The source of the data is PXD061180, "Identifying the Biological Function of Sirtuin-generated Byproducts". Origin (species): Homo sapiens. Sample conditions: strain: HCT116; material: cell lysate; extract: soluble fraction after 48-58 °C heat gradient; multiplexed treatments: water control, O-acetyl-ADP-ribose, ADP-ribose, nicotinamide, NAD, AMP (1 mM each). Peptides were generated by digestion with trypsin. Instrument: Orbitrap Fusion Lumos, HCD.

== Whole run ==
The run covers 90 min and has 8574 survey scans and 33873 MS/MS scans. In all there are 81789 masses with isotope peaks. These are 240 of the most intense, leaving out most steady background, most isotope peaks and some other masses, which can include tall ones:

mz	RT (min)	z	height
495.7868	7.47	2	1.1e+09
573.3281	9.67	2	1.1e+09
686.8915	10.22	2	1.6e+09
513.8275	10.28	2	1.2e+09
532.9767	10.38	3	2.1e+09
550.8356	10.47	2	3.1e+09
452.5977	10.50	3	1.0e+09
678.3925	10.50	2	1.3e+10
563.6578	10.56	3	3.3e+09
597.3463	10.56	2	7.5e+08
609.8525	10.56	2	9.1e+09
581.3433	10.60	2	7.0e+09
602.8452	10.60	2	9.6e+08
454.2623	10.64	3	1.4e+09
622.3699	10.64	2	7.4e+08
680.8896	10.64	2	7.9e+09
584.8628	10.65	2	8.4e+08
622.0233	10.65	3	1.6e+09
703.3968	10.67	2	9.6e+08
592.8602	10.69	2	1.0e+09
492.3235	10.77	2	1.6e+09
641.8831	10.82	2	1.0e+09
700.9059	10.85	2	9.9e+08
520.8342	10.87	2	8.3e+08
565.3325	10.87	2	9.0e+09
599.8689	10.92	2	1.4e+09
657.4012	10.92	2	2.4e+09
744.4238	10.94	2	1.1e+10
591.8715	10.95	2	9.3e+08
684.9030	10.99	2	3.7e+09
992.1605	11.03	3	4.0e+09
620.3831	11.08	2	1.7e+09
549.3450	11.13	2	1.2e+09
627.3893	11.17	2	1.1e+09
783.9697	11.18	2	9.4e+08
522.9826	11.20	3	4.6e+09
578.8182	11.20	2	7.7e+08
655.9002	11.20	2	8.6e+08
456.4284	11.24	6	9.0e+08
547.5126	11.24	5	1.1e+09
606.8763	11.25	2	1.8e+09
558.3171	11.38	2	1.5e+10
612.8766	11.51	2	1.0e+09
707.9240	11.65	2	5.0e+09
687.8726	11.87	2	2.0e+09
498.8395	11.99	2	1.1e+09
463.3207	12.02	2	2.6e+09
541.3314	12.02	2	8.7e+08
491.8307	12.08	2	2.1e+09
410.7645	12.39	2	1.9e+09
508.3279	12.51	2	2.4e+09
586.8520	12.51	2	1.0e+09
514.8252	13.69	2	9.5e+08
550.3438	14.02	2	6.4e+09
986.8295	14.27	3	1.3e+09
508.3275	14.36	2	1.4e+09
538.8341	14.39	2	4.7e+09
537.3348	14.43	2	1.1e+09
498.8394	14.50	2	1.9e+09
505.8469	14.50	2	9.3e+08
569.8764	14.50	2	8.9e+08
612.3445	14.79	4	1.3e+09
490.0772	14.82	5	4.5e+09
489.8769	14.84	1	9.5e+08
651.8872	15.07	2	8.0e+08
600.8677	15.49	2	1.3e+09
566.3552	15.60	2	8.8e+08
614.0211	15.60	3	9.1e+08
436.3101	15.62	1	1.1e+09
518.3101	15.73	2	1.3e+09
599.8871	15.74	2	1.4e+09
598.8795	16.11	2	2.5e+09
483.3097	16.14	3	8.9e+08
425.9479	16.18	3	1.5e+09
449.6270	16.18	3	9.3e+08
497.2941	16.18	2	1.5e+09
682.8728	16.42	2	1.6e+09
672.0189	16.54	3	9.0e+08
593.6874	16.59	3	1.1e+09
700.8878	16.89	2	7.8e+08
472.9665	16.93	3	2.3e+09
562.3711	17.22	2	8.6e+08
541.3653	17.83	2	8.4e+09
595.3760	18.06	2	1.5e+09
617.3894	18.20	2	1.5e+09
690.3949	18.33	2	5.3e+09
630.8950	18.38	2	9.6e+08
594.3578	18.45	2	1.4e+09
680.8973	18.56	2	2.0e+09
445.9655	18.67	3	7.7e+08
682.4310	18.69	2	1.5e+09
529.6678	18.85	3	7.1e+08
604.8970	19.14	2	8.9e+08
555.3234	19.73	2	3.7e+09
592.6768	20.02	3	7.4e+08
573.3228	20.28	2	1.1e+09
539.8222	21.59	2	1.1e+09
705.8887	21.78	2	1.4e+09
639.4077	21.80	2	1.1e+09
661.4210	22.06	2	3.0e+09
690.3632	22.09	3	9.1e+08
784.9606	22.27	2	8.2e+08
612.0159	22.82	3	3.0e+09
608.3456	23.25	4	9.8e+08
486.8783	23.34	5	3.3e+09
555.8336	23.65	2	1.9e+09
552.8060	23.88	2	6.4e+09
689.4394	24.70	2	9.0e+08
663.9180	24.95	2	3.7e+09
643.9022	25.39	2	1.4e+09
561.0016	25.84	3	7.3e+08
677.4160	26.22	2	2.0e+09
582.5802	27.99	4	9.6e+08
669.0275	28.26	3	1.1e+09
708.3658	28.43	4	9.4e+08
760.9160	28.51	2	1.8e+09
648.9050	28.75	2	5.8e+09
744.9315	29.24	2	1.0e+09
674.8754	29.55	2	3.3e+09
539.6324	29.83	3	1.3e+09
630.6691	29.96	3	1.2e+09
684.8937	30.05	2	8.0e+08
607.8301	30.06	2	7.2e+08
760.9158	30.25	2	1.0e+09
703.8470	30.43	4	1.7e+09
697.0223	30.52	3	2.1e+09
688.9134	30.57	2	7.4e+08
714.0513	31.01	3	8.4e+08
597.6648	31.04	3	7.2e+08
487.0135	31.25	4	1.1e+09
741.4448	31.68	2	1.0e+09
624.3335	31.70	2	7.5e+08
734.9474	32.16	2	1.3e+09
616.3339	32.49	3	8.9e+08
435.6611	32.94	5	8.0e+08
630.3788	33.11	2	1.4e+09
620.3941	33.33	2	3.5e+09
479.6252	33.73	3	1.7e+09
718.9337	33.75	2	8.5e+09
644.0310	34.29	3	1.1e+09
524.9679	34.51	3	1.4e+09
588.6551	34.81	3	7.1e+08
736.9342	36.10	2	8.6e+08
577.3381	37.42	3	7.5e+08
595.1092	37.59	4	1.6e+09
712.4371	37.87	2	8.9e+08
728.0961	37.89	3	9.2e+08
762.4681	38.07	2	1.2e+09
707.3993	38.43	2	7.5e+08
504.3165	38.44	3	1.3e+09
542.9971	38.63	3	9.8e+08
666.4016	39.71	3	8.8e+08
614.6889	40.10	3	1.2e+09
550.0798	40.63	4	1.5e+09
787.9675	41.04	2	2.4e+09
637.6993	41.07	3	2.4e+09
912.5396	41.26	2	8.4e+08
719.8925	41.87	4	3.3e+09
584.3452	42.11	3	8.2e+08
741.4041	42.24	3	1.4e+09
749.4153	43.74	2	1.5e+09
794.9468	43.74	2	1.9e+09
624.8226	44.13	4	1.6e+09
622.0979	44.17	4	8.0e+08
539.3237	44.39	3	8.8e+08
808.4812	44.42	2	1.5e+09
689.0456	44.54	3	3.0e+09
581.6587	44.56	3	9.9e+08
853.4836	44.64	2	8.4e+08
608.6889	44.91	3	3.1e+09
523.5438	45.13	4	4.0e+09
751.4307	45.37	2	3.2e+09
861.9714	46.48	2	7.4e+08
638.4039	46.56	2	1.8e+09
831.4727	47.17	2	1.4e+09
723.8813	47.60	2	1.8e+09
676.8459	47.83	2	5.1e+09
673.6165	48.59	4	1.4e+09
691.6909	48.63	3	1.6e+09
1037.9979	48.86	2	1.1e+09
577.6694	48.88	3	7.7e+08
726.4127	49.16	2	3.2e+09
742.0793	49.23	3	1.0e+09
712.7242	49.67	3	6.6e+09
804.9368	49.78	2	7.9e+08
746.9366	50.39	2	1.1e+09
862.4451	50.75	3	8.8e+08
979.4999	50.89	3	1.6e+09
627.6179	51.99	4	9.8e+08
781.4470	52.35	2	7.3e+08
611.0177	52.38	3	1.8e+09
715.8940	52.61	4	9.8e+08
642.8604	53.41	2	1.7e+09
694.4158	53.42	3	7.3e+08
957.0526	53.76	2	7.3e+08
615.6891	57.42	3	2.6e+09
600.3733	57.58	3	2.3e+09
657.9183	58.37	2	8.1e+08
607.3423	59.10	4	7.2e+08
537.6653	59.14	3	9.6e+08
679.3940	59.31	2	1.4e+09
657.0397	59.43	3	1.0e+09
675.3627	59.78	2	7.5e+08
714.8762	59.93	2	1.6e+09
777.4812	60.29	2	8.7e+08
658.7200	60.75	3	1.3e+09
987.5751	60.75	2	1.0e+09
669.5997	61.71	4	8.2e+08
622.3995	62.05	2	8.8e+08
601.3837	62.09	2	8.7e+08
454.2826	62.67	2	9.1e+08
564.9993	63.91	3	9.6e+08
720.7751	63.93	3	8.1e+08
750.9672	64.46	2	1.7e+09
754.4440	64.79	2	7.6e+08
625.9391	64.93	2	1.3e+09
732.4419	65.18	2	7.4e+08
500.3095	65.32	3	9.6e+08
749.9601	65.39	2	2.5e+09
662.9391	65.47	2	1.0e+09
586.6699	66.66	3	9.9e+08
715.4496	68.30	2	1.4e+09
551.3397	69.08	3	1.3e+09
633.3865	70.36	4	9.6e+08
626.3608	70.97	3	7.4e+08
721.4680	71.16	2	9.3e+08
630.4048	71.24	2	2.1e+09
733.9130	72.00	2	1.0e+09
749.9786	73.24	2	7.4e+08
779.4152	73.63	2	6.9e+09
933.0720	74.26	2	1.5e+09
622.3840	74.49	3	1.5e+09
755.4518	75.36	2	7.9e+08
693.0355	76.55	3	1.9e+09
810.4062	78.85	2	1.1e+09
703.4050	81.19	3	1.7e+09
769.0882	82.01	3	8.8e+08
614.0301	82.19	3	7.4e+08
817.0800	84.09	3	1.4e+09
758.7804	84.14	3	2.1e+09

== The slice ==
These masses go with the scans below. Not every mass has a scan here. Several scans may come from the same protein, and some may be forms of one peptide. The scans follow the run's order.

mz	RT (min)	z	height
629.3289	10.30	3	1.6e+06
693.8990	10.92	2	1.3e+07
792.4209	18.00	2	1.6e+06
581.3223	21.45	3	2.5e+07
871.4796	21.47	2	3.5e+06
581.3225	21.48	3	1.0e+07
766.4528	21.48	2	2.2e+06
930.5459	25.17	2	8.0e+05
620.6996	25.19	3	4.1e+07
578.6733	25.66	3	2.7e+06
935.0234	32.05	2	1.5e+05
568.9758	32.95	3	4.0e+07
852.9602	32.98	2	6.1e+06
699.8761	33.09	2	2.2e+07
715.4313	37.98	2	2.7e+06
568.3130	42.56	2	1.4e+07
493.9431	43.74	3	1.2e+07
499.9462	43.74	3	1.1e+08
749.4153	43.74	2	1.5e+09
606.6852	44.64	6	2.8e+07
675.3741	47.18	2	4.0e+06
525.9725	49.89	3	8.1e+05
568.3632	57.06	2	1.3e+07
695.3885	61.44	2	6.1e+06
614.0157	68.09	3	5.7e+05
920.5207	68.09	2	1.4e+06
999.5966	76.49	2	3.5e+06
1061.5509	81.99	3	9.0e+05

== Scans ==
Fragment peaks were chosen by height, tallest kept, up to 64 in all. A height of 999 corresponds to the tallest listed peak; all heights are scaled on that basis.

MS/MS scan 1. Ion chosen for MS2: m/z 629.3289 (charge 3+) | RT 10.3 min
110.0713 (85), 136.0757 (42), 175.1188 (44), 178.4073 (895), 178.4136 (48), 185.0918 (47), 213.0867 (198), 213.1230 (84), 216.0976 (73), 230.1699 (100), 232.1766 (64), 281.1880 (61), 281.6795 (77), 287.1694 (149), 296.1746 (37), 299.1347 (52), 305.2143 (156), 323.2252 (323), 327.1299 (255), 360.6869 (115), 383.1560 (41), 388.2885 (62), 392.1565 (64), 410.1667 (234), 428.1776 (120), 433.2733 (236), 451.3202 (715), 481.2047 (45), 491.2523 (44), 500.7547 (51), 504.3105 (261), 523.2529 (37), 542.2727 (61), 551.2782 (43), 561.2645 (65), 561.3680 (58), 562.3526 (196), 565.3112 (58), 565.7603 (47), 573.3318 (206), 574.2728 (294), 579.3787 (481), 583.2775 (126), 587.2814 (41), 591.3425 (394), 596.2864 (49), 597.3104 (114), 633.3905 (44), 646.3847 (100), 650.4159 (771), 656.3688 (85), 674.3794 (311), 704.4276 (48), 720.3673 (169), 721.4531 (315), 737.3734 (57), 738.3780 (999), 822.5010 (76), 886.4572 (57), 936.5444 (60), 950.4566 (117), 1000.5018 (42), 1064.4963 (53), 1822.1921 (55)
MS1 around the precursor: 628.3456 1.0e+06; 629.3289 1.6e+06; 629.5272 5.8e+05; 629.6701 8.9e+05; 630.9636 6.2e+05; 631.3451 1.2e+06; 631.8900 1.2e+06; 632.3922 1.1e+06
Possible identities:
1. [TMTpro]-QASM[Oxidation]PDNTAAQK[TMTpro], probable
Source protein: Myosin-9 (MYH9, P35579) (or a close relative)
Peak labels:
ion	m/z
b_4	738.3780
y_3	650.4159
y_1	451.3202
y_2	579.3787
b_3	591.3425
y_4	721.4531
b_4-CH4SO	674.3794
b_2	504.3105
PDN internal	327.1299
b_1	433.2733
b_3-H2O	573.3318
PD internal	213.0867
y_2-NH3	562.3526
b_4-H2O	720.3673
cleaved tag	305.2143
PDNT internal	428.1776
b_6	950.4566
y_2-NH3^2	281.6795
y_5	822.5010
NT internal	216.0976
y_6	936.5444
y_2-H2O	561.3680
b_6-CH4SO	886.4572
b_7	1064.4963
y_4-NH3	704.4276
PD-CO internal	185.0918
y_3-NH3	633.3905
b_7-CH4SO	1000.5018

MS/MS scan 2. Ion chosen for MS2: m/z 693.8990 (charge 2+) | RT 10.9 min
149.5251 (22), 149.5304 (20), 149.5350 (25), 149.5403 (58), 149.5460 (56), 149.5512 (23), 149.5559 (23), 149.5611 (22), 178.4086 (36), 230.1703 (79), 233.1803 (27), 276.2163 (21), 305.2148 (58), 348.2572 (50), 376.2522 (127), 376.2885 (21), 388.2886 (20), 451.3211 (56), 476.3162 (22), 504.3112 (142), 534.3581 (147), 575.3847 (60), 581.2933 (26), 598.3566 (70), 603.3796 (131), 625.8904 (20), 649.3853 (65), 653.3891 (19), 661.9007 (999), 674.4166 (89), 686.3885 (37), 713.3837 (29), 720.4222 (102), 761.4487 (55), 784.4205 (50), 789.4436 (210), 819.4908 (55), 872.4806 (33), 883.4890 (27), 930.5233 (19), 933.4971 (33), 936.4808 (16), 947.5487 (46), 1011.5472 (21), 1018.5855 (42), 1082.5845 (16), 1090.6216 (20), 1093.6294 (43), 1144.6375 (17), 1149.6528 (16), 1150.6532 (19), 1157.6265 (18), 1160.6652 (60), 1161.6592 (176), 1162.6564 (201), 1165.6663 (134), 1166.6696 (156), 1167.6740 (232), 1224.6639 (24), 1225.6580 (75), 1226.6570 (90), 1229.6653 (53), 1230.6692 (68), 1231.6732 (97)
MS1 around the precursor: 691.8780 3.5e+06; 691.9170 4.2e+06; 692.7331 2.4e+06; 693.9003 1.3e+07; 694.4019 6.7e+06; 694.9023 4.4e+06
Possible identities:
1. [TMTpro]-AQVADM[Oxidation]K[TMTpro], secure
Source protein: Myosin-9 (MYH9, P35579)
Peak labels:
ion	m/z
precursor-CH4SO^2	661.9007
b_5	789.4436
y_2-CH4SO	534.3581
b_2	504.3112
b_3	603.3796
b_1	376.2522
y_4-CH4SO	720.4222
b_4	674.4166
y_2	598.3566
y_3-CH4SO	649.3853
a_3	575.3847
cleaved tag	305.2148
y_1	451.3211
a_5	761.4487
y_5-CH4SO	819.4908
y_4	784.4205
a_1	348.2572
y_6-CH4SO	947.5487
b_6-CH4SO	872.4806
y_3	713.3837
y_5	883.4890
a_2	476.3162
y_6	1011.5472
b_6	936.4808

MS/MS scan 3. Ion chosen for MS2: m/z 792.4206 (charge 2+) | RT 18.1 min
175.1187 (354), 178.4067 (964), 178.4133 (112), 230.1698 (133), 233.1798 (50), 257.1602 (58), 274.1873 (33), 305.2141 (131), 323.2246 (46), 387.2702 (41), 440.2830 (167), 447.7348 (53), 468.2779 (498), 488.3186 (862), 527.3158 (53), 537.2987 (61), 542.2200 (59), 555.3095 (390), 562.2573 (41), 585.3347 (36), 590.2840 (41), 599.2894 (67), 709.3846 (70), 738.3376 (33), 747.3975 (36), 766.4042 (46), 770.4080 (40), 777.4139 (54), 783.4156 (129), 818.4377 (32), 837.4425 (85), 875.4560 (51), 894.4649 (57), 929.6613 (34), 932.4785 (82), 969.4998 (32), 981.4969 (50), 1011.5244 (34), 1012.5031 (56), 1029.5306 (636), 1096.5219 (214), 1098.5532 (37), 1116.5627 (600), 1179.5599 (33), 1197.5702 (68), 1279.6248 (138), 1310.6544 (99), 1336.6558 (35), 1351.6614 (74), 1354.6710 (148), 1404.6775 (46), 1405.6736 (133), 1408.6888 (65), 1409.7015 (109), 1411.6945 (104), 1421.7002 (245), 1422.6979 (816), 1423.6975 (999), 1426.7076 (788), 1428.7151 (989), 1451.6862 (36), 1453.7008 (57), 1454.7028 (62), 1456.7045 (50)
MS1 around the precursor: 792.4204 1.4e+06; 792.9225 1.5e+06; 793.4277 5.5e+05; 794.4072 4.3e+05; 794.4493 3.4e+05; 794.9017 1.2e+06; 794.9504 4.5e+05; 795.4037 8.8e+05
Possible identities:
1. [TMTpro]-YSPGGAGSDTLVR, secure
Source protein: Sortilin-related receptor (SORL1, Q92673)
Peak labels:
ion	m/z
y_4	488.3186
y_11	1029.5306
y_12	1116.5627
b_1	468.2779
b_2	555.3095
y_1	175.1187
b_9	1096.5219
a_1	440.2830
cleaved tag	305.2141
precursor-H2O^2	783.4156
b_11	1310.6544
b_6	837.4425
y_10	932.4785
b_4	709.3846
b_10	1197.5702
b_2-H2O	537.2987
y_2-NH3	257.1602
b_7	894.4649
y_11-NH3	1012.5031
a_2	527.3158
y_9	875.4560
b_8	981.4969
b_5	766.4042
y_3	387.2702
y_12-H2O	1098.5532
y_7	747.3975
y_5-H2O	585.3347
y_11-H2O	1011.5244
b_10-H2O	1179.5599
y_2	274.1873
y_8	818.4377

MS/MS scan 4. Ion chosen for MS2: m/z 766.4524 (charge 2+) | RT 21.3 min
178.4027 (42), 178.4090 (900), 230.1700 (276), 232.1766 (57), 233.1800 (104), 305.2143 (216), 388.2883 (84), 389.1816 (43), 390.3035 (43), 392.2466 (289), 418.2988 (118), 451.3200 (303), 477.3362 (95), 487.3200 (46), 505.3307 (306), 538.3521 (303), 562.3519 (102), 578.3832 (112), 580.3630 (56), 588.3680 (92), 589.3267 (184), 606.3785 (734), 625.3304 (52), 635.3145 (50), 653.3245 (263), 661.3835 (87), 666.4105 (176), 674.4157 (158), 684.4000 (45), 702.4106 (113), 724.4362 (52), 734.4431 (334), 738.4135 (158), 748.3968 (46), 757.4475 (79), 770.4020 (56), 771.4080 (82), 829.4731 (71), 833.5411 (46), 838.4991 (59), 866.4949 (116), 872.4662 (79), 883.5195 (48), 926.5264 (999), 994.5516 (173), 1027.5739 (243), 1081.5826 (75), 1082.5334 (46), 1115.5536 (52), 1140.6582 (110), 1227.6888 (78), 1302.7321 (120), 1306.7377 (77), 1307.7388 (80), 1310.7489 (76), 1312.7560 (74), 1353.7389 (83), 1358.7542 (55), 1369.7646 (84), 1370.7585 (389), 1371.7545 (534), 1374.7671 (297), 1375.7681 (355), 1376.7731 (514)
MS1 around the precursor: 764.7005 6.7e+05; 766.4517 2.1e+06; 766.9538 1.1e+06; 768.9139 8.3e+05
Possible identities:
1. [TMTpro]-SLTPYQSK[TMTpro], secure
Source protein: Replication protein A 70 kDa DNA-binding subunit (RPA1, P27694)
Peak labels:
ion	m/z
y_5	926.5264
b_3	606.3785
b_2	505.3307
y_2	538.3521
y_1	451.3200
b_1	392.2466
y_6	1027.5739
cleaved tag	305.2143
y_3	666.4105
b_6	994.5516
b_5	866.4949
a_3	578.3832
y_7	1140.6582
a_2	477.3362
b_3-H2O	588.3680
precursor-H2O^2	757.4475
b_7	1081.5826
y_4	829.4731
a_5	838.4991
b_2-H2O	487.3200
PYQ internal	389.1816

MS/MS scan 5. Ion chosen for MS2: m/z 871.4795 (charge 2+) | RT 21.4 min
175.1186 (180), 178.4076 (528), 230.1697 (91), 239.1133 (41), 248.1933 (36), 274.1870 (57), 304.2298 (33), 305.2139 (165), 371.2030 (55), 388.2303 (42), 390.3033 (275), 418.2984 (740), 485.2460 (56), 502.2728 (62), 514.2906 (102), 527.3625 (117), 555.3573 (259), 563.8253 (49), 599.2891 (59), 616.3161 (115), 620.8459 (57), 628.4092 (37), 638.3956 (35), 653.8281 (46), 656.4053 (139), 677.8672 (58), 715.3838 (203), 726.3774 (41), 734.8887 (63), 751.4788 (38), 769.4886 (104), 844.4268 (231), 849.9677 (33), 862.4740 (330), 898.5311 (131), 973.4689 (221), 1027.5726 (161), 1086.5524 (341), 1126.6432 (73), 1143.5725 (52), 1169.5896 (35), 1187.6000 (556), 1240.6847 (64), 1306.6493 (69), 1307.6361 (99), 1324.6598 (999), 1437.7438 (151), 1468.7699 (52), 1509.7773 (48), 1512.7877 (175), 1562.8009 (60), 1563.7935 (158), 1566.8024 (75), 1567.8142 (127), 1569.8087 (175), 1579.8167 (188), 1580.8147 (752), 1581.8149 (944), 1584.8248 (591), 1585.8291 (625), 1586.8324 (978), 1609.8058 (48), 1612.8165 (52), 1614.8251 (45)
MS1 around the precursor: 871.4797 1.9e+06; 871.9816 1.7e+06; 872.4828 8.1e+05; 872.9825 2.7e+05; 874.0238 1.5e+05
Possible identities:
1. [TMTpro]-LHTLEEVNNNVR, secure
Source protein: ADP-ribosylation factor-binding protein GGA3 (GGA3, Q9NZ52)
Peak labels:
ion	m/z
y_11	1324.6598
b_1	418.2984
y_10	1187.6000
y_9	1086.5524
precursor-H2O^2	862.4740
a_1	390.3033
b_2	555.3573
y_7	844.4268
y_8	973.4689
y_6	715.3838
y_1	175.1186
cleaved tag	305.2139
b_6	1027.5726
b_3	656.4053
b_5	898.5311
a_2	527.3625
y_5	616.3161
b_4	769.4886
b_6^2	514.2906
y_11-NH3	1307.6361
b_7	1126.6432
y_11-H2O	1306.6493
b_8	1240.6847
b_10^2	734.8887
y_4	502.2728
y_5-NH3	599.2891
b_9^2	677.8672
b_8^2	620.8459
y_2	274.1870
y_4-NH3	485.2460
y_3-NH3	371.2030
b_10	1468.7699
b_7^2	563.8253
y_11-H2O^2	653.8281
y_3	388.2303
b_10-NH3^2	726.3774
HT internal	239.1133
b_4-H2O	751.4788
a_3	628.4092
y_10-H2O	1169.5896
b_3-H2O	638.3956

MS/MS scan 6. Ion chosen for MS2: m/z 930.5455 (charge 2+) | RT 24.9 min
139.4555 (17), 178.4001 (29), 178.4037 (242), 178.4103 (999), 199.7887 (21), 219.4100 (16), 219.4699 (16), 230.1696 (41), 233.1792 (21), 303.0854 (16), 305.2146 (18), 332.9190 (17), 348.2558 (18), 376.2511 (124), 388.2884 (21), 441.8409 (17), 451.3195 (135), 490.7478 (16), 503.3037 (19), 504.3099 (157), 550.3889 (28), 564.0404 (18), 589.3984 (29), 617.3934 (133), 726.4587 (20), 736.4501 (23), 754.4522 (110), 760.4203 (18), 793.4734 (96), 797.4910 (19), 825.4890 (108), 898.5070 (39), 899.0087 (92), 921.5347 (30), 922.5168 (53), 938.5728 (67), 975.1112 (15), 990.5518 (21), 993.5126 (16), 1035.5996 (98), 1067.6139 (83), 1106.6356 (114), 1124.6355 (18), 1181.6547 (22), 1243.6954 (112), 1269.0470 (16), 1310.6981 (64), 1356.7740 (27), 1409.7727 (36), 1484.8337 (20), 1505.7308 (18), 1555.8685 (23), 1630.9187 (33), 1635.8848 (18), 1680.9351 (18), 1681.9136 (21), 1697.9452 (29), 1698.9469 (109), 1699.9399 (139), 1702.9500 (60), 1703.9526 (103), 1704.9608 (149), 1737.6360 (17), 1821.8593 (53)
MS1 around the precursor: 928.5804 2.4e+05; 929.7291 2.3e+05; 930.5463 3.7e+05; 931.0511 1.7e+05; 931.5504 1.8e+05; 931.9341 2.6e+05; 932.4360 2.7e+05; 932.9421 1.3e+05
Possible identities:
1. [TMTpro]-AQIHALEGGEVK[TMTpro], secure
Source protein: DNA ligase 1 (LIG1, P18858)
Peak labels:
ion	m/z
b_2	504.3099
y_1	451.3195
b_3	617.3934
b_1	376.2511
y_8	1106.6356
y_9	1243.6954
b_4	754.4522
b_5	825.4890
y_7	1035.5996
y_5	793.4734
b_7	1067.6139
b_6	938.5728
b_10	1310.6981
y_6	922.5168
b_11	1409.7727
precursor-H2O^2	921.5347
a_3	589.3984
y_2	550.3889
y_10	1356.7740
y_4	736.4501
b_9	1181.6547
a_4	726.4587
y_11	1484.8337
a_5	797.4910
b_8	1124.6355
a_1	348.2558
cleaved tag	305.2146

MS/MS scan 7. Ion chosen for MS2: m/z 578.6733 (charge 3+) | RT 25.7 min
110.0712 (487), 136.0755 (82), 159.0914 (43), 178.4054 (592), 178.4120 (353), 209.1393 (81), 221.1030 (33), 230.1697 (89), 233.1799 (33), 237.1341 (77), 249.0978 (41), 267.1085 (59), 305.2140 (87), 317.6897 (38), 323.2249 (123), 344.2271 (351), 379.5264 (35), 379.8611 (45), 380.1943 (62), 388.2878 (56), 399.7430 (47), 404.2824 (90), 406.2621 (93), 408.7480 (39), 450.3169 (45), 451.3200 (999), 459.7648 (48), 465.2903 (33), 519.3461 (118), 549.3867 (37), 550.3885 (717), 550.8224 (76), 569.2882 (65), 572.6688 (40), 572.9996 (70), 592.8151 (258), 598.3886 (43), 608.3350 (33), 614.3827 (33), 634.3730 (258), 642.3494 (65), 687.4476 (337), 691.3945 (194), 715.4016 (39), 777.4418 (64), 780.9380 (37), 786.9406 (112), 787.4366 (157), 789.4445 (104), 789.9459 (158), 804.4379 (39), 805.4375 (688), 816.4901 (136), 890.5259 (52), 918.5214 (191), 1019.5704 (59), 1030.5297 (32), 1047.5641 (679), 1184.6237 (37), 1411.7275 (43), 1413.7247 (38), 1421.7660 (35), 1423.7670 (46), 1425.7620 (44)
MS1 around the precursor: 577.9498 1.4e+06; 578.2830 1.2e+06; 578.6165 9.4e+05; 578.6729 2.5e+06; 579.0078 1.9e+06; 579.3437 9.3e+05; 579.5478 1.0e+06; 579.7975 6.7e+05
Possible identities:
1. [TMTpro]-TLDGNLEHVK[TMTpro], secure
Source protein: Cell adhesion molecule-related/down-regulated by oncogenes (CDON, Q4KMG0)
Peak labels:
ion	m/z
y_1	451.3200
y_2	550.3885
b_5	805.4375
b_7	1047.5641
immonium H	110.0712
y_3^2	344.2271
y_3	687.4476
b_3	634.3730
b_8^2	592.8151
b_4	691.3945
b_6	918.5214
y_4	816.4901
b_2	519.3461
b_1	406.2621
cleaved tag	305.2140
HV-CO internal	209.1393
HV internal	237.1341
y_7^2	550.8224
precursor-NH3^3	572.9996
b_9^2	642.3494
a_5	777.4418
LEH internal	380.1943
EH internal	267.1085
a_7	1019.5704
a_6	890.5259
y_4-H2O^2	399.7430
EH-H2O internal	249.0978
precursor-H2O^3	572.6688
y_4^2	408.7480
b_8	1184.6237
y_5^2	465.2903
y_8^2	608.3350
b_7-NH3	1030.5297

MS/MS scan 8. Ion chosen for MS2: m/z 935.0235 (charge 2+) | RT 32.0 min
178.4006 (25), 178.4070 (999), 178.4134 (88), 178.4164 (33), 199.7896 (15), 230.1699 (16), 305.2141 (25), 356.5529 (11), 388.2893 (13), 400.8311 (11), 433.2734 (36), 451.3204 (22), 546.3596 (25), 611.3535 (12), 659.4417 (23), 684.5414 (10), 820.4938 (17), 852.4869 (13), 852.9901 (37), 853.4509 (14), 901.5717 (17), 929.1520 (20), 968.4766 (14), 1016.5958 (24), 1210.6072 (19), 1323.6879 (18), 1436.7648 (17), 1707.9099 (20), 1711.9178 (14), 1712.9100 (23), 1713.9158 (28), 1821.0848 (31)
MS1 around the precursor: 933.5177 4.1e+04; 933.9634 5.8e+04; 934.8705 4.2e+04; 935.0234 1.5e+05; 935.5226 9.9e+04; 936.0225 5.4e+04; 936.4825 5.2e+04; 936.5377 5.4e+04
Possible identities:
1. [TMTpro]-QIILEDQNC[Carbamidomethyl]K[TMTpro], probable
Source protein: Myosin-9 (MYH9, P35579)
Peak labels:
ion	m/z
b_1	433.2734
cleaved tag	305.2141
b_2	546.3596
b_6	1016.5958
b_3	659.4417
y_1	451.3204
y_7	1210.6072
y_8	1323.6879
y_9	1436.7648
b_5	901.5717
y_4	853.4509
y_5	968.4766
y_2	611.3535

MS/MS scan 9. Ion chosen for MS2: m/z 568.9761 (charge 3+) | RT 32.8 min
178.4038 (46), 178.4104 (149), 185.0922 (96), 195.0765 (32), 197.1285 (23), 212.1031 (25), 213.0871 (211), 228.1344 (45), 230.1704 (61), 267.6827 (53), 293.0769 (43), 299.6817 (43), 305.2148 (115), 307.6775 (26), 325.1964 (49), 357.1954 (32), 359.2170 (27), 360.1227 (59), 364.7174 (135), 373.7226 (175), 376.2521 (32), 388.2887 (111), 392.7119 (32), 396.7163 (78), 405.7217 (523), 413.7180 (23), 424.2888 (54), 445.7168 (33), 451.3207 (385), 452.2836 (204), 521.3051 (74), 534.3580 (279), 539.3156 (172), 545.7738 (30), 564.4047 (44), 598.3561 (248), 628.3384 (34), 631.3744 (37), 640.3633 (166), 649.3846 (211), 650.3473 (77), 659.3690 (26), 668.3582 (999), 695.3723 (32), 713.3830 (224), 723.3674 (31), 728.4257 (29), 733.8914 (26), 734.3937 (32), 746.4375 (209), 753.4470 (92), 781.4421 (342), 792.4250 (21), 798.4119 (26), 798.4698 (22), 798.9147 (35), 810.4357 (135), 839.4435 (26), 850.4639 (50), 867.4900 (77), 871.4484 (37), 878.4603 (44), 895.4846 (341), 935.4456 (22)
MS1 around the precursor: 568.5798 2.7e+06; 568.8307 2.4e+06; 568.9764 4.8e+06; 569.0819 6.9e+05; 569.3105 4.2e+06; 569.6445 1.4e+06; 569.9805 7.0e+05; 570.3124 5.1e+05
Possible identities:
1. [TMTpro]-FSEINPDM[Oxidation]K[TMTpro], secure
Source protein: Adhesion G protein-coupled receptor E5 (ADGRE5, P48960)
Peak labels:
ion	m/z
b_3	668.3582
y_4^2	405.7217
y_1	451.3207
b_4	781.4421
b_5	895.4846
y_2-CH4SO	534.3580
y_2	598.3561
y_3	713.3830
y_3-CH4SO	649.3846
PD internal	213.0871
y_4-CH4SO	746.4375
b_1	452.2836
y_4-CH4SO^2	373.7226
b_2	539.3156
a_3	640.3633
y_4	810.4357
cleaved tag	305.2148
PD-CO internal	185.0922
a_4	753.4470
y_4-H2O^2	396.7163
b_3-H2O	650.3473
a_5	867.4900
b_2-H2O	521.3051
PDM[Oxidation] internal	360.1227
a_1	424.2888
y_2-CH4SO^2	267.6827
y_3-CH4SO^2	325.1964
IN internal	228.1344
b_5-NH3	878.4603
y_2^2	299.6817
y_3-H2O	695.3723
y_3^2	357.1954
NP internal	212.1031
y_4-H2O	792.4250

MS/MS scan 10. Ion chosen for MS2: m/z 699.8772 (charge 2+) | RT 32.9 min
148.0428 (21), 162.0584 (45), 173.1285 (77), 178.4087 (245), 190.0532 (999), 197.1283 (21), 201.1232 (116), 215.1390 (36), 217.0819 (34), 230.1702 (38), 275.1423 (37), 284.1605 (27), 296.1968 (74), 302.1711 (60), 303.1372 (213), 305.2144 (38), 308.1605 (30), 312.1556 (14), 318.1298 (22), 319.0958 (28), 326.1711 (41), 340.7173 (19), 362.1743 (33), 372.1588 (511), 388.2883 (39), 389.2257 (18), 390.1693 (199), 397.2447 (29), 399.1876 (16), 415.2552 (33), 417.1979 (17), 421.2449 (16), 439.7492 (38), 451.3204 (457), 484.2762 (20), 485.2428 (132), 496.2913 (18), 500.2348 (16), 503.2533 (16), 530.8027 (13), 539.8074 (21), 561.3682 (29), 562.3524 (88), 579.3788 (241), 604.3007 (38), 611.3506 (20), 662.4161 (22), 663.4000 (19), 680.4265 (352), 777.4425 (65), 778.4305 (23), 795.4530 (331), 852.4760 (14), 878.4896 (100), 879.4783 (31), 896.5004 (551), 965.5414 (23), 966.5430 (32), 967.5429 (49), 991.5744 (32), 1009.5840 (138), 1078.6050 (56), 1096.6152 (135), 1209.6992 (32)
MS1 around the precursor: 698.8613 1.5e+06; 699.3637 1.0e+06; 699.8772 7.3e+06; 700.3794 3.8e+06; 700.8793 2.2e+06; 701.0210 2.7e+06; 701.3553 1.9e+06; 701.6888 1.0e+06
Possible identities:
1. [Acetyl]-M[Oxidation]ISLTDTQK[TMTpro], secure
Source protein: Vesicle transport protein GOT1B (GOLT1B, Q9Y3E0)
Peak labels:
ion	m/z
b_1	190.0532
y_5	896.5004
b_3-H2O	372.1588
y_1	451.3204
y_3	680.4265
y_4	795.4530
y_2	579.3788
b_2	303.1372
b_3	390.1693
y_6	1009.5840
y_7	1096.6152
b_4-H2O	485.2428
IS internal	201.1232
y_5-H2O	878.4896
y_2-NH3	562.3524
IS-CO internal	173.1285
y_4-H2O	777.4425
SLT internal	302.1711
y_7-H2O	1078.6050
a_1	162.0584
b_3-CH4SO	326.1711
y_5-H2O^2	439.7492
b_5	604.3007
cleaved tag	305.2144
a_2	275.1423
LT internal	215.1390
TD internal	217.0819
ISLT internal	415.2552
a_3	362.1743
y_6-H2O	991.5744
y_8	1209.6992
y_5-NH3	879.4783
y_2-H2O	561.3682
SLT-H2O internal	284.1605
y_4-NH3	778.4305
TDT internal	318.1298
y_3-H2O	662.4161
y_7-H2O^2	539.8074
LT-H2O internal	197.1283
y_3-NH3	663.4000
y_4-H2O^2	389.2257
y_6-H2O^2	496.2913
SLTD internal	417.1979
b_4	503.2533

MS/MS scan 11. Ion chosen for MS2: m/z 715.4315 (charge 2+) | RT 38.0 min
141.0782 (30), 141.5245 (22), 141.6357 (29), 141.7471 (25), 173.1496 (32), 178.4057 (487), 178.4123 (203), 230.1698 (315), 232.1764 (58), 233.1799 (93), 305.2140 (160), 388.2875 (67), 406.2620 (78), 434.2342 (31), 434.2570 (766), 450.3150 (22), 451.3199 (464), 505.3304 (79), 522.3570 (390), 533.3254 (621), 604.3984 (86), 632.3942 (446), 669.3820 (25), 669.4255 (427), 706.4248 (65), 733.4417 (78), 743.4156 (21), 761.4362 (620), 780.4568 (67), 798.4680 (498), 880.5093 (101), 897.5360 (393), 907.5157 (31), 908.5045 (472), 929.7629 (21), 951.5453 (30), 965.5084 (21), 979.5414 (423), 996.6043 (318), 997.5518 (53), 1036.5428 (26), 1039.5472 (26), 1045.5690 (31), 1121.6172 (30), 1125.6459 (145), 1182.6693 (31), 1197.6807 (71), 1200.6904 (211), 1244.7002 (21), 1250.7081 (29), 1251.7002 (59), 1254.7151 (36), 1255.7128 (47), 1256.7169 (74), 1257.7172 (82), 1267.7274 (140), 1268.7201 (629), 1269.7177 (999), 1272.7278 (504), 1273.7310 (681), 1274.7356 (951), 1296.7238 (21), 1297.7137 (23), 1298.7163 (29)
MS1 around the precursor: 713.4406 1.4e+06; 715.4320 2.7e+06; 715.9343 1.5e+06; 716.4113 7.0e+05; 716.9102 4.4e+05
Possible identities:
1. [TMTpro]-EVVEFAK[TMTpro], secure
Source protein: Nuclear receptor subfamily 1 group D member 1 (NR1D1, P20393) (or a close relative)
Peak labels:
ion	m/z
b_1	434.2570
b_2	533.3254
b_4	761.4362
y_4	798.4680
b_5	908.5045
y_1	451.3199
b_3	632.3942
y_3	669.4255
b_6	979.5414
y_5	897.5360
y_2	522.3570
y_6	996.6043
cleaved tag	305.2140
y_5-NH3	880.5093
a_3	604.3984
a_2	505.3304
a_1	406.2620
a_4	733.4417
y_4-H2O	780.4568
precursor-H2O^2	706.4248
a_6	951.5453

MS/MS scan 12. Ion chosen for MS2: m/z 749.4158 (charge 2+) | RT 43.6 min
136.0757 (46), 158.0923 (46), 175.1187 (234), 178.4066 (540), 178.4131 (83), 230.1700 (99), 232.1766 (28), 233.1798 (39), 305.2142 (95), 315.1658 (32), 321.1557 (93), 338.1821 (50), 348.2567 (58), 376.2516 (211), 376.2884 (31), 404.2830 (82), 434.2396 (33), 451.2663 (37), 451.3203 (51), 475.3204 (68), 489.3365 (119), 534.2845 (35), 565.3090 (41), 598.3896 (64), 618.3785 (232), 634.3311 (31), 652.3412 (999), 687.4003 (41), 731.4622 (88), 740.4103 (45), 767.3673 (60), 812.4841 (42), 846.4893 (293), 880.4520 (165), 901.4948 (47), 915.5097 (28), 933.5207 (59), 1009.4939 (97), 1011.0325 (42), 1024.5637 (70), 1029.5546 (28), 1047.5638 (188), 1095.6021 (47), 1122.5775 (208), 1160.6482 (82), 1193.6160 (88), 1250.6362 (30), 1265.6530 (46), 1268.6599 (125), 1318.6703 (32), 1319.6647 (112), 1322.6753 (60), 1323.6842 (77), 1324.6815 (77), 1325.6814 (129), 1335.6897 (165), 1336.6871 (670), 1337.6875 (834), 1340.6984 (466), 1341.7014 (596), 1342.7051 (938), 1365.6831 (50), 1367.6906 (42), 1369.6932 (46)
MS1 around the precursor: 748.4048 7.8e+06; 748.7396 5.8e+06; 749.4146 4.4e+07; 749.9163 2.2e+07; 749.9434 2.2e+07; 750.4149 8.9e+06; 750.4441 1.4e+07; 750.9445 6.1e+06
Possible identities:
1. [TMTpro]-ALELDSNLYR, secure
Source protein: Myosin-9 (MYH9, P35579)
Peak labels:
ion	m/z
y_5	652.3412
b_5	846.4893
y_1	175.1187
b_3	618.3785
b_1	376.2516
y_9	1122.5775
b_7	1047.5638
y_7	880.4520
b_2	489.3365
y_8	1009.4939
cleaved tag	305.2142
y_2-NH3	321.1557
b_4	731.4622
b_8	1160.6482
y_6	767.3673
b_6	933.5207
a_1	348.2567
y_2	338.1821
y_1-NH3	158.0923
immonium Y	136.0757
precursor-H2O^2	740.4103
y_4	565.3090
y_3	451.2663
y_3-NH3	434.2396
SNL internal	315.1658
y_5-H2O	634.3311
b_7-H2O	1029.5546
b_6-H2O	915.5097
Probably co-isolated: [TMTpro]-VAPDVDFK[TMTpro] (2+, m/z 749.94): y_1 451.3203, b_2 475.3204, y_2 598.3896, b_4 687.4003, y_4 812.4841, b_6 901.4948, y_6 1024.5637, y_7 1095.6021

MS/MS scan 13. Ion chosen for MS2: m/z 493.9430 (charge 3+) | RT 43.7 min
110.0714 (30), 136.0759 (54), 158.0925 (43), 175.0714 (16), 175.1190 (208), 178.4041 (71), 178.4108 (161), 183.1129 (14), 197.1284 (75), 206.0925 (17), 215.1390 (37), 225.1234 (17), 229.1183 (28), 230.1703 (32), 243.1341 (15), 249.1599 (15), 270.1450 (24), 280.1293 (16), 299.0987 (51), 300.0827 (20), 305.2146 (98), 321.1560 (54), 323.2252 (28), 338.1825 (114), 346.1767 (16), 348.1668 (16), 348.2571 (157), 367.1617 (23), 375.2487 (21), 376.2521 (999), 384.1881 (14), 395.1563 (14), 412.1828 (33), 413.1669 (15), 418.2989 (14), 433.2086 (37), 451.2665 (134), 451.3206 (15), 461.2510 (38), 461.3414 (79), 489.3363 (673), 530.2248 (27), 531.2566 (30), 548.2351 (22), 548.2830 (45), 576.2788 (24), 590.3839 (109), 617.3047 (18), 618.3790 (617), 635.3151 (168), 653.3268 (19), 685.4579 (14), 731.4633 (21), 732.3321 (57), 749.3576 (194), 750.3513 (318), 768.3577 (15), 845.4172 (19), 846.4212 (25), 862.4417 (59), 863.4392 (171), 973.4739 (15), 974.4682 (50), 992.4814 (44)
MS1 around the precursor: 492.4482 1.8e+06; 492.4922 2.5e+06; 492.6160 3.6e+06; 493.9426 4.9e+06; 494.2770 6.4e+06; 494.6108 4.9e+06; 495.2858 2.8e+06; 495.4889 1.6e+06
Against scan 12, the neutral mass is about 18.01 Da lighter. Shared peaks include that scan's b_1, b_2, b_3, b_4, y_1, y_2 and y_3. Moved by the same mass: that scan's y_6 to 749.3576, y_7 to 862.4417.
Possible identities:
1. [TMTpro]-ALELD[Dehydrated]SNLYR, uncertain
2. [TMTpro]-ALELDS[Dehydrated]NLYR, outside chance
Positional isomers that this scan does not fully resolve.
Source protein: Myosin-9 (MYH9, P35579)
Peak labels (top candidate):
ion	m/z
b_1	376.2521
b_2	489.3363
b_3	618.3790
y_1	175.1190
y_6	749.3576
y_5-NH3	635.3151
a_1	348.2571
y_3	451.2665
y_2	338.1825
a_3	590.3839
cleaved tag	305.2146
a_2	461.3414
y_7	862.4417
y_6-NH3	732.3321
y_2-NH3	321.1560
immonium Y	136.0759
D[Dehydrated]SN internal	299.0987
y_4-NH3	548.2830
y_1-NH3	158.0925
LE-CO internal	215.1390
LD[Dehydrated]SN internal	412.1828
b_4	731.4633
y_7-NH3	845.4172
LE-H2O internal	225.1234
y_8-H2O	973.4739
LE internal	243.1341

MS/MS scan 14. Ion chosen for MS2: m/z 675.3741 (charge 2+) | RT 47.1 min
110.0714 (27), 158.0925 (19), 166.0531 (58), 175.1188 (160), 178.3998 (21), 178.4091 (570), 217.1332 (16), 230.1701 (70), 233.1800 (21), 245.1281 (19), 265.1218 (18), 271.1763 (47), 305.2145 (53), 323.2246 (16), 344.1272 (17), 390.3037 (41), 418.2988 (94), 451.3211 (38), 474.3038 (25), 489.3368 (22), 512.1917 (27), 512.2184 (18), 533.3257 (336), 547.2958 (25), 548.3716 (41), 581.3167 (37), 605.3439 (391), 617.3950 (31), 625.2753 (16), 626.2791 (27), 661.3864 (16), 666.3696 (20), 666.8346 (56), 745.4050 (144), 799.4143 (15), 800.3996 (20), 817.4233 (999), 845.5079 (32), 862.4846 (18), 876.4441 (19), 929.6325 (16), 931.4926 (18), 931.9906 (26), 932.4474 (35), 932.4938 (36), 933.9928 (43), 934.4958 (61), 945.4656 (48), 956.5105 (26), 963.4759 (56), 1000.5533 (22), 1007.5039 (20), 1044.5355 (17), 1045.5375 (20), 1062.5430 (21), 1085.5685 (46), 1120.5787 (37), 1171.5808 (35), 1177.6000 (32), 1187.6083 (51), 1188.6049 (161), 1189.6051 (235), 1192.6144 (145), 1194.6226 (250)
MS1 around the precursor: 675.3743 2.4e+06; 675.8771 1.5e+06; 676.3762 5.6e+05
Possible identities:
1. [TMTpro]-IDPDMSVLR, secure
Source protein: Transcription initiation factor TFIID subunit 2 (TAF2, Q6P1X5)
Peak labels:
ion	m/z
y_7	817.4233
y_5	605.3439
b_2	533.3257
y_1	175.1188
b_4	745.4050
b_1	418.2988
b_6	963.4759
cleaved tag	305.2145
b_6-H2O	945.4656
y_2-NH3	271.1763
a_1	390.3037
y_8	932.4474
y_4	474.3038
b_7	1062.5430
b_7-H2O+i	1045.5375
y_7-NH3	800.3996
precursor-H2O^2	666.3696
b_5	876.4441
y_1-NH3	158.0925
PDM internal	344.1272
b_7-H2O	1044.5355
y_7-H2O	799.4143

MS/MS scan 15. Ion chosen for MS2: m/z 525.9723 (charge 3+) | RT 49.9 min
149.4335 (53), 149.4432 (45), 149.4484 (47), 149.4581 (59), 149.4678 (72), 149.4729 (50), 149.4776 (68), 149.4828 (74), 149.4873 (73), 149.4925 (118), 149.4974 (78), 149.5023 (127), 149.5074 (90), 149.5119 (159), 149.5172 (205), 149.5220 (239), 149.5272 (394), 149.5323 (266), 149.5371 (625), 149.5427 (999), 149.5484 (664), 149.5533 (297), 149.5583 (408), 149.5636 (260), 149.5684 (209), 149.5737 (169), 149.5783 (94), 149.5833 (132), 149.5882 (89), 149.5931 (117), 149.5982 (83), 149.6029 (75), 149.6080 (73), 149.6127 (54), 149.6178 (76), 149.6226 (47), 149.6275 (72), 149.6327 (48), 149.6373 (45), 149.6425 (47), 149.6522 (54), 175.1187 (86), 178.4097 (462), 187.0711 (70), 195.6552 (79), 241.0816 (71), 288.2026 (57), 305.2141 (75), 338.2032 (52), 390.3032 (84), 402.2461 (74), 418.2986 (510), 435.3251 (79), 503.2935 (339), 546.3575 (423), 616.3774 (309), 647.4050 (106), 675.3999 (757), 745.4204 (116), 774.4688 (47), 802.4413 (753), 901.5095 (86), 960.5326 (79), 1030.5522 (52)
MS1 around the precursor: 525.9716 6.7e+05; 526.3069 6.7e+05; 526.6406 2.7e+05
Possible identities:
1. [TMTpro]-IQEVGEITNLR, secure
Source protein: Laminin subunit beta-3 (LAMB3, Q13751)
Peak labels:
ion	m/z
b_3	675.3999
y_7	802.4413
b_1	418.2986
b_2	546.3575
y_4	503.2935
y_5	616.3774
y_6	745.4204
a_3	647.4050
y_8	901.5095
y_1	175.1187
a_1	390.3032
b_6	960.5326
cleaved tag	305.2141
y_3	402.2461
y_2	288.2026
y_9	1030.5522
b_4	774.4688

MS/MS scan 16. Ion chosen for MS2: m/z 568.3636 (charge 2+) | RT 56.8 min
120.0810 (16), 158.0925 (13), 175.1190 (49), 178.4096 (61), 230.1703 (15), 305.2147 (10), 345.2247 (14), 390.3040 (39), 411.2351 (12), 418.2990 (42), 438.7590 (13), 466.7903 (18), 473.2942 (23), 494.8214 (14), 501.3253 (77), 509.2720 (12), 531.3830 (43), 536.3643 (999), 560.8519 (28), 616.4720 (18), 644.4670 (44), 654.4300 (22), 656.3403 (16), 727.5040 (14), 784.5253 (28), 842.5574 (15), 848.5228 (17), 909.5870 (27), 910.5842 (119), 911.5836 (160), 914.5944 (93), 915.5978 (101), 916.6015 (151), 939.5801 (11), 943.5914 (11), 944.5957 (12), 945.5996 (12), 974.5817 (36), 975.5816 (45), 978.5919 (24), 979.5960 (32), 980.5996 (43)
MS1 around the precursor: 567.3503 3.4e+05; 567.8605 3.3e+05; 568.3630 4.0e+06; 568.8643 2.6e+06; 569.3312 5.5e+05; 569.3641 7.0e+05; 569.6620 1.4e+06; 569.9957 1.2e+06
Possible identities:
1. [TMTpro]-ILLM[Oxidation]GLR, probable
Source protein: Ras-related GTP-binding protein C (RRAGC, Q9HB90) (or a close relative)
Peak labels:
ion	m/z
precursor-CH4SO^2	536.3643
y_1	175.1190
b_3	644.4670
b_2	531.3830
b_1	418.2990
a_1	390.3040
b_5-CH4SO	784.5253
y_6-CH4SO	654.4300
a_3	616.4720
b_5	848.5228
b_4-CH4SO	727.5040
y_3	345.2247
y_1-NH3	158.0925
b_6-H2O+2i	945.5996
b_6-H2O+i	944.5957
b_6-H2O	943.5914
cleaved tag	305.2147

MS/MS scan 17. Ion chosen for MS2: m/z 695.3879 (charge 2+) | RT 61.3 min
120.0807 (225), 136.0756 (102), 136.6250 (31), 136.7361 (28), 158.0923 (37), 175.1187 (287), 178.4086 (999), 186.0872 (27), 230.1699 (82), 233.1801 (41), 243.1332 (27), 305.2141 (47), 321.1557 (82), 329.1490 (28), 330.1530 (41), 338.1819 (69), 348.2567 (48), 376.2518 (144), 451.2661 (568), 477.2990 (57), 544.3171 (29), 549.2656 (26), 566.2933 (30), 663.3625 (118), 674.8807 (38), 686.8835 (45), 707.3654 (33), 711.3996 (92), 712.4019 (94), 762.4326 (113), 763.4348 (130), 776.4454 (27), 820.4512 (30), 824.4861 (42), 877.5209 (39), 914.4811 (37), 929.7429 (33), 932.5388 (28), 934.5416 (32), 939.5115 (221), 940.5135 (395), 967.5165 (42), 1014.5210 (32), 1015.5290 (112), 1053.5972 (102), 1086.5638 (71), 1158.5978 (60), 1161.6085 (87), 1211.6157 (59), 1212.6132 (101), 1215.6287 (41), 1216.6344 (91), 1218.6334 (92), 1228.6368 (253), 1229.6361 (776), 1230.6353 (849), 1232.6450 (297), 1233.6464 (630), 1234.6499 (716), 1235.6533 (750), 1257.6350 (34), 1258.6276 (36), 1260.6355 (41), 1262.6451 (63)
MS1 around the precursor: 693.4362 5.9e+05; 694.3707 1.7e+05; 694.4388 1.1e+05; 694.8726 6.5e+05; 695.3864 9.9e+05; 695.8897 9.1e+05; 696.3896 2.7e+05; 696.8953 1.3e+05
Possible identities:
1. [TMTpro]-ATSFLDLYR, secure
Source protein: Sortilin-related receptor (SORL1, Q92673)
Peak labels:
ion	m/z
y_3	451.2661
y_1	175.1187
immonium F	120.0807
b_6	939.5115
b_1	376.2518
immonium Y	136.0756
b_4	711.3996
y_2-NH3	321.1557
y_2	338.1819
b_2	477.2990
a_1	348.2567
cleaved tag	305.2141
b_5	824.4861
y_1-NH3	158.0923
y_8	1014.5210
y_4	566.2933
y_4-NH3	549.2656

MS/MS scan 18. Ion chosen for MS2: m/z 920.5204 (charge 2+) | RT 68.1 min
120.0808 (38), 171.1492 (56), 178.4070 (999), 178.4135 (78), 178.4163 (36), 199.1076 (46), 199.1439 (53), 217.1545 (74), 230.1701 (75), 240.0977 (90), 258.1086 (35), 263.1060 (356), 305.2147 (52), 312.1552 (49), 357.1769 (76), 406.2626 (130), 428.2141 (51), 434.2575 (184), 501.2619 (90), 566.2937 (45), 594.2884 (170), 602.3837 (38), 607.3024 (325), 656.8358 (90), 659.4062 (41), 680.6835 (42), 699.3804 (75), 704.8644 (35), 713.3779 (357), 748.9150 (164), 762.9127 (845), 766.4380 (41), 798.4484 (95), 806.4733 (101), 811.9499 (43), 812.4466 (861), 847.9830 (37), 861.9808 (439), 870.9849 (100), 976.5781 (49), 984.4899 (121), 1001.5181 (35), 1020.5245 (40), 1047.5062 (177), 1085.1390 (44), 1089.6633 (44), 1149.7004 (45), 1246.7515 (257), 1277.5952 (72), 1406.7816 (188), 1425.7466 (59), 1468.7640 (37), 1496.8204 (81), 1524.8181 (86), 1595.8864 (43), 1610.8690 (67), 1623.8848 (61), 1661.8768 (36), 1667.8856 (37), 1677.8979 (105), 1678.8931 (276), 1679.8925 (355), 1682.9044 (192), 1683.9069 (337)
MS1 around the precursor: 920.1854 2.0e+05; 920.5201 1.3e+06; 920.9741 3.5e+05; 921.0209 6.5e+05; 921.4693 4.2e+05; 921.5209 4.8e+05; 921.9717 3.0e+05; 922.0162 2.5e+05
Possible identities:
1. [TMTpro]-EC[Carbamidomethyl]PPGRPDVLVVVV, secure
Source protein: ADP-ribosylation factor-binding protein GGA3 (GGA3, Q9NZ52)
Peak labels:
ion	m/z
b_12^2	812.4466
b_11^2	762.9127
b_13^2	861.9808
b_10^2	713.3779
b_8^2	607.3024
y_12	1246.7515
y_13	1406.7816
b_1	434.2575
b_2	594.2884
a_1	406.2626
b_6-NH3	984.4899
b_9^2	656.8358
b_11	1524.8181
a_11	1496.8204
y_2	217.1545
b_12	1623.8848
b_10	1425.7466
y_2-H2O	199.1439
cleaved tag	305.2147
PDV internal	312.1552
a_2	566.2937
y_11	1149.7004
a_12	1595.8864
b_6	1001.5181
b_10-NH3^2	704.8644

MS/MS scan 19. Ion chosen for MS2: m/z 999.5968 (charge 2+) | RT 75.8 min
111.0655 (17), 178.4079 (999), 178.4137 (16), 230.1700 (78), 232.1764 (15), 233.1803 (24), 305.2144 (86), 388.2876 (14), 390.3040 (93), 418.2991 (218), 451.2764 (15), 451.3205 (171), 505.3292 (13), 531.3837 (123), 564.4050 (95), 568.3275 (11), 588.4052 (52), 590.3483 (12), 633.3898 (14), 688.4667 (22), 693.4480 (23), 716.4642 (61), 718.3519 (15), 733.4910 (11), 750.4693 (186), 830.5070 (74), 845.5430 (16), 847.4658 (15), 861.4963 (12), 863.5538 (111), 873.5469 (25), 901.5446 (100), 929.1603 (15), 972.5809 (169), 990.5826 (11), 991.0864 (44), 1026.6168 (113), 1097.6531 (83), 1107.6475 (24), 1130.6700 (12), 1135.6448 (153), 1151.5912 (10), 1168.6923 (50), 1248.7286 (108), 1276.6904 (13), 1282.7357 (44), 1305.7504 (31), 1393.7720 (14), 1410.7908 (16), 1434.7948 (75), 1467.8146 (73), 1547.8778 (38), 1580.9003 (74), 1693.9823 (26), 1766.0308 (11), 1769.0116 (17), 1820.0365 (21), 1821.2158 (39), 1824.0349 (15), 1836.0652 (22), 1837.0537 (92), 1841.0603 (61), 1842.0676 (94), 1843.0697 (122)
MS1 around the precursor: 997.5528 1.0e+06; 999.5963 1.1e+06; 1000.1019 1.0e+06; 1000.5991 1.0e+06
Possible identities:
1. [TMTpro]-ILGQNAAYLGELK[TMTpro], secure
Source protein: Replication protein A 70 kDa DNA-binding subunit (RPA1, P27694)
Peak labels:
ion	m/z
b_1	418.2991
y_4	750.4693
y_1	451.3205
b_7	972.5809
b_8	1135.6448
b_2	531.3837
y_6	1026.6168
y_5	863.5538
b_9	1248.7286
b_6	901.5446
y_2	564.4050
a_1	390.3040
cleaved tag	305.2144
y_7	1097.6531
b_11	1434.7948
y_12	1580.9003
b_5	830.5070
y_11	1467.8146
b_4	716.4642
b_3	588.4052
y_8	1168.6923
y_9	1282.7357
precursor-NH3^2	991.0864
b_12	1547.8778
b_10	1305.7504
a_6	873.5469
a_8	1107.6475
y_3	693.4480
a_4	688.4667
y_10	1410.7908
y_5-H2O	845.5430
y_10-NH3	1393.7720

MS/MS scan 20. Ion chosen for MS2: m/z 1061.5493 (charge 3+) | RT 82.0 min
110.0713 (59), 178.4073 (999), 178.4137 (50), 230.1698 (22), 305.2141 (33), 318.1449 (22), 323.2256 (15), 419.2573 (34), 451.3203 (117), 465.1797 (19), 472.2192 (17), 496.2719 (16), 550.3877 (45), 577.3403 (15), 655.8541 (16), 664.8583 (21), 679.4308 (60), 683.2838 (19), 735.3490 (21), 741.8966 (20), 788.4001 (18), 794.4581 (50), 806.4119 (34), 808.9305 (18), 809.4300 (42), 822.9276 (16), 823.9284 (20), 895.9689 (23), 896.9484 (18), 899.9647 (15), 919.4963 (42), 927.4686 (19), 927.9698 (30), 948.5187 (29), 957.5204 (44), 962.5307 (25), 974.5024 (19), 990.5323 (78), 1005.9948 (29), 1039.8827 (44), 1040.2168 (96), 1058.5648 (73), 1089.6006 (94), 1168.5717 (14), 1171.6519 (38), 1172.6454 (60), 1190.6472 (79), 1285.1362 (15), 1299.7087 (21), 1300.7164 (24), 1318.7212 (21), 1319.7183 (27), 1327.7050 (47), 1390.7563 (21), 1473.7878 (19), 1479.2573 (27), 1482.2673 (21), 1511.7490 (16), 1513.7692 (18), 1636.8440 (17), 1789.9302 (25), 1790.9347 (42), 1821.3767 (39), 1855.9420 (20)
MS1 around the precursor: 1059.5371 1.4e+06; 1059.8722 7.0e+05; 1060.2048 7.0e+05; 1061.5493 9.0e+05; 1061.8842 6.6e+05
Possible identities:
1. [TMTpro]-NWNSLAVTHPGYM[Oxidation]AFLTYDEVK[TMTpro] via the M+2 peak, probable
Source protein: E3 ubiquitin-protein ligase CBL (CBL, P22681)
Peak labels:
ion	m/z
y_1	451.3203
b_7	1089.6006
b_8	1190.6472
b_6	990.5323
y_6	1058.5648
b_8-H2O	1172.6454
y_3	679.4308
immonium H	110.0713
y_4	794.4581
b_9	1327.7050
y_2	550.3877
y_5	957.5204
b_5	919.4963
y_13-CH4SO+i	1790.9347
y_7	1171.6519
b_4	806.4119
b_1	419.2573
cleaved tag	305.2141
y_13^2+i	927.9698
y_8+i	1319.7183
a_6	962.5307
y_13-CH4SO	1789.9302
y_8-H2O	1300.7164
PGY internal	318.1449
a_9	1299.7087
y_8	1318.7212
PGYM[Oxidation]AF internal	683.2838
PGYM[Oxidation] internal	465.1797
y_13^2	927.4686
b_4-H2O	788.4001
b_12^2	822.9276
a_2	577.3403

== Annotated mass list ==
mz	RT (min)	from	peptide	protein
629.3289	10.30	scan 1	[TMTpro]-QASM[Oxidation]PDNTAAQK[TMTpro]	MYH9 (or a close relative)
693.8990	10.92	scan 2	[TMTpro]-AQVADM[Oxidation]K[TMTpro]	MYH9
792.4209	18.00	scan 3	[TMTpro]-YSPGGAGSDTLVR	SORL1
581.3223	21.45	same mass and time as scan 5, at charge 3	[TMTpro]-LHTLEEVNNNVR	GGA3
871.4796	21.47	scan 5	[TMTpro]-LHTLEEVNNNVR	GGA3
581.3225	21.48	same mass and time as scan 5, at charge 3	[TMTpro]-LHTLEEVNNNVR	GGA3
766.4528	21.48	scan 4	[TMTpro]-SLTPYQSK[TMTpro]	RPA1
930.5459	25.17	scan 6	[TMTpro]-AQIHALEGGEVK[TMTpro]	LIG1
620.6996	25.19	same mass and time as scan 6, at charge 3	[TMTpro]-AQIHALEGGEVK[TMTpro]	LIG1
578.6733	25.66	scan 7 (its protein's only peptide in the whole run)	[TMTpro]-TLDGNLEHVK[TMTpro]	CDON (rests on one peptide)
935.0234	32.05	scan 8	[TMTpro]-QIILEDQNC[Carbamidomethyl]K[TMTpro]	MYH9
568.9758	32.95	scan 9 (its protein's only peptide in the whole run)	[TMTpro]-FSEINPDM[Oxidation]K[TMTpro]	ADGRE5 (rests on one peptide)
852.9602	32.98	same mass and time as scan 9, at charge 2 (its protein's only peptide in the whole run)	[TMTpro]-FSEINPDM[Oxidation]K[TMTpro]	ADGRE5 (rests on one peptide)
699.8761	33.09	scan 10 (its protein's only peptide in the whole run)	[Acetyl]-M[Oxidation]ISLTDTQK[TMTpro]	GOLT1B (rests on one peptide)
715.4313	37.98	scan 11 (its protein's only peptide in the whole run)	[TMTpro]-EVVEFAK[TMTpro]	NR1D1 (or a close relative) (rests on one peptide)
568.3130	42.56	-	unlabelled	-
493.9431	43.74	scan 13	[TMTpro]-ALELD[Dehydrated]SNLYR (site uncertain)	MYH9
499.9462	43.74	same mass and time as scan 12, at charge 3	[TMTpro]-ALELDSNLYR	MYH9
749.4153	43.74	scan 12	[TMTpro]-ALELDSNLYR	MYH9
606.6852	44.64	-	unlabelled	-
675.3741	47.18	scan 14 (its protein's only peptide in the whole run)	[TMTpro]-IDPDMSVLR	TAF2 (rests on one peptide)
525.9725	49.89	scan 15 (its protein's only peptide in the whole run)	[TMTpro]-IQEVGEITNLR	LAMB3 (rests on one peptide)
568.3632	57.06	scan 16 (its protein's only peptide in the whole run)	[TMTpro]-ILLM[Oxidation]GLR	RRAGC (or a close relative) (rests on one peptide)
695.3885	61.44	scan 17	[TMTpro]-ATSFLDLYR	SORL1
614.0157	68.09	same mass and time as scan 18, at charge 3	[TMTpro]-EC[Carbamidomethyl]PPGRPDVLVVVV	GGA3
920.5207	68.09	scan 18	[TMTpro]-EC[Carbamidomethyl]PPGRPDVLVVVV	GGA3
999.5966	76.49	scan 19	[TMTpro]-ILGQNAAYLGELK[TMTpro]	RPA1
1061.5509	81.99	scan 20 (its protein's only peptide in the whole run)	[TMTpro]-NWNSLAVTHPGYM[Oxidation]AFLTYDEVK[TMTpro] via the M+2 peak	CBL (rests on one peptide)

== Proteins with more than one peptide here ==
- Scans 1, 2, 8, 12 and 13: 4 peptides of Myosin-9 (MYH9, P35579). These scans cover residues 362-373, 746-755, 980-989 and 1364-1370 of its 1960 residues. 1 of the peptides could also come from a close relative.
- Scans 3 and 17: 2 peptides of Sortilin-related receptor (SORL1, Q92673). These scans cover residues 392-404 and 1875-1883 of its 2214 residues.
- Scans 4 and 19: 2 peptides of Replication protein A 70 kDa DNA-binding subunit (RPA1, P27694). These scans cover residues 189-196 and 539-551 of its 616 residues.
- Scans 5 and 18: 2 peptides of ADP-ribosylation factor-binding protein GGA3 (GGA3, Q9NZ52). These scans cover residues 215-226 and 616-629 of its 723 residues.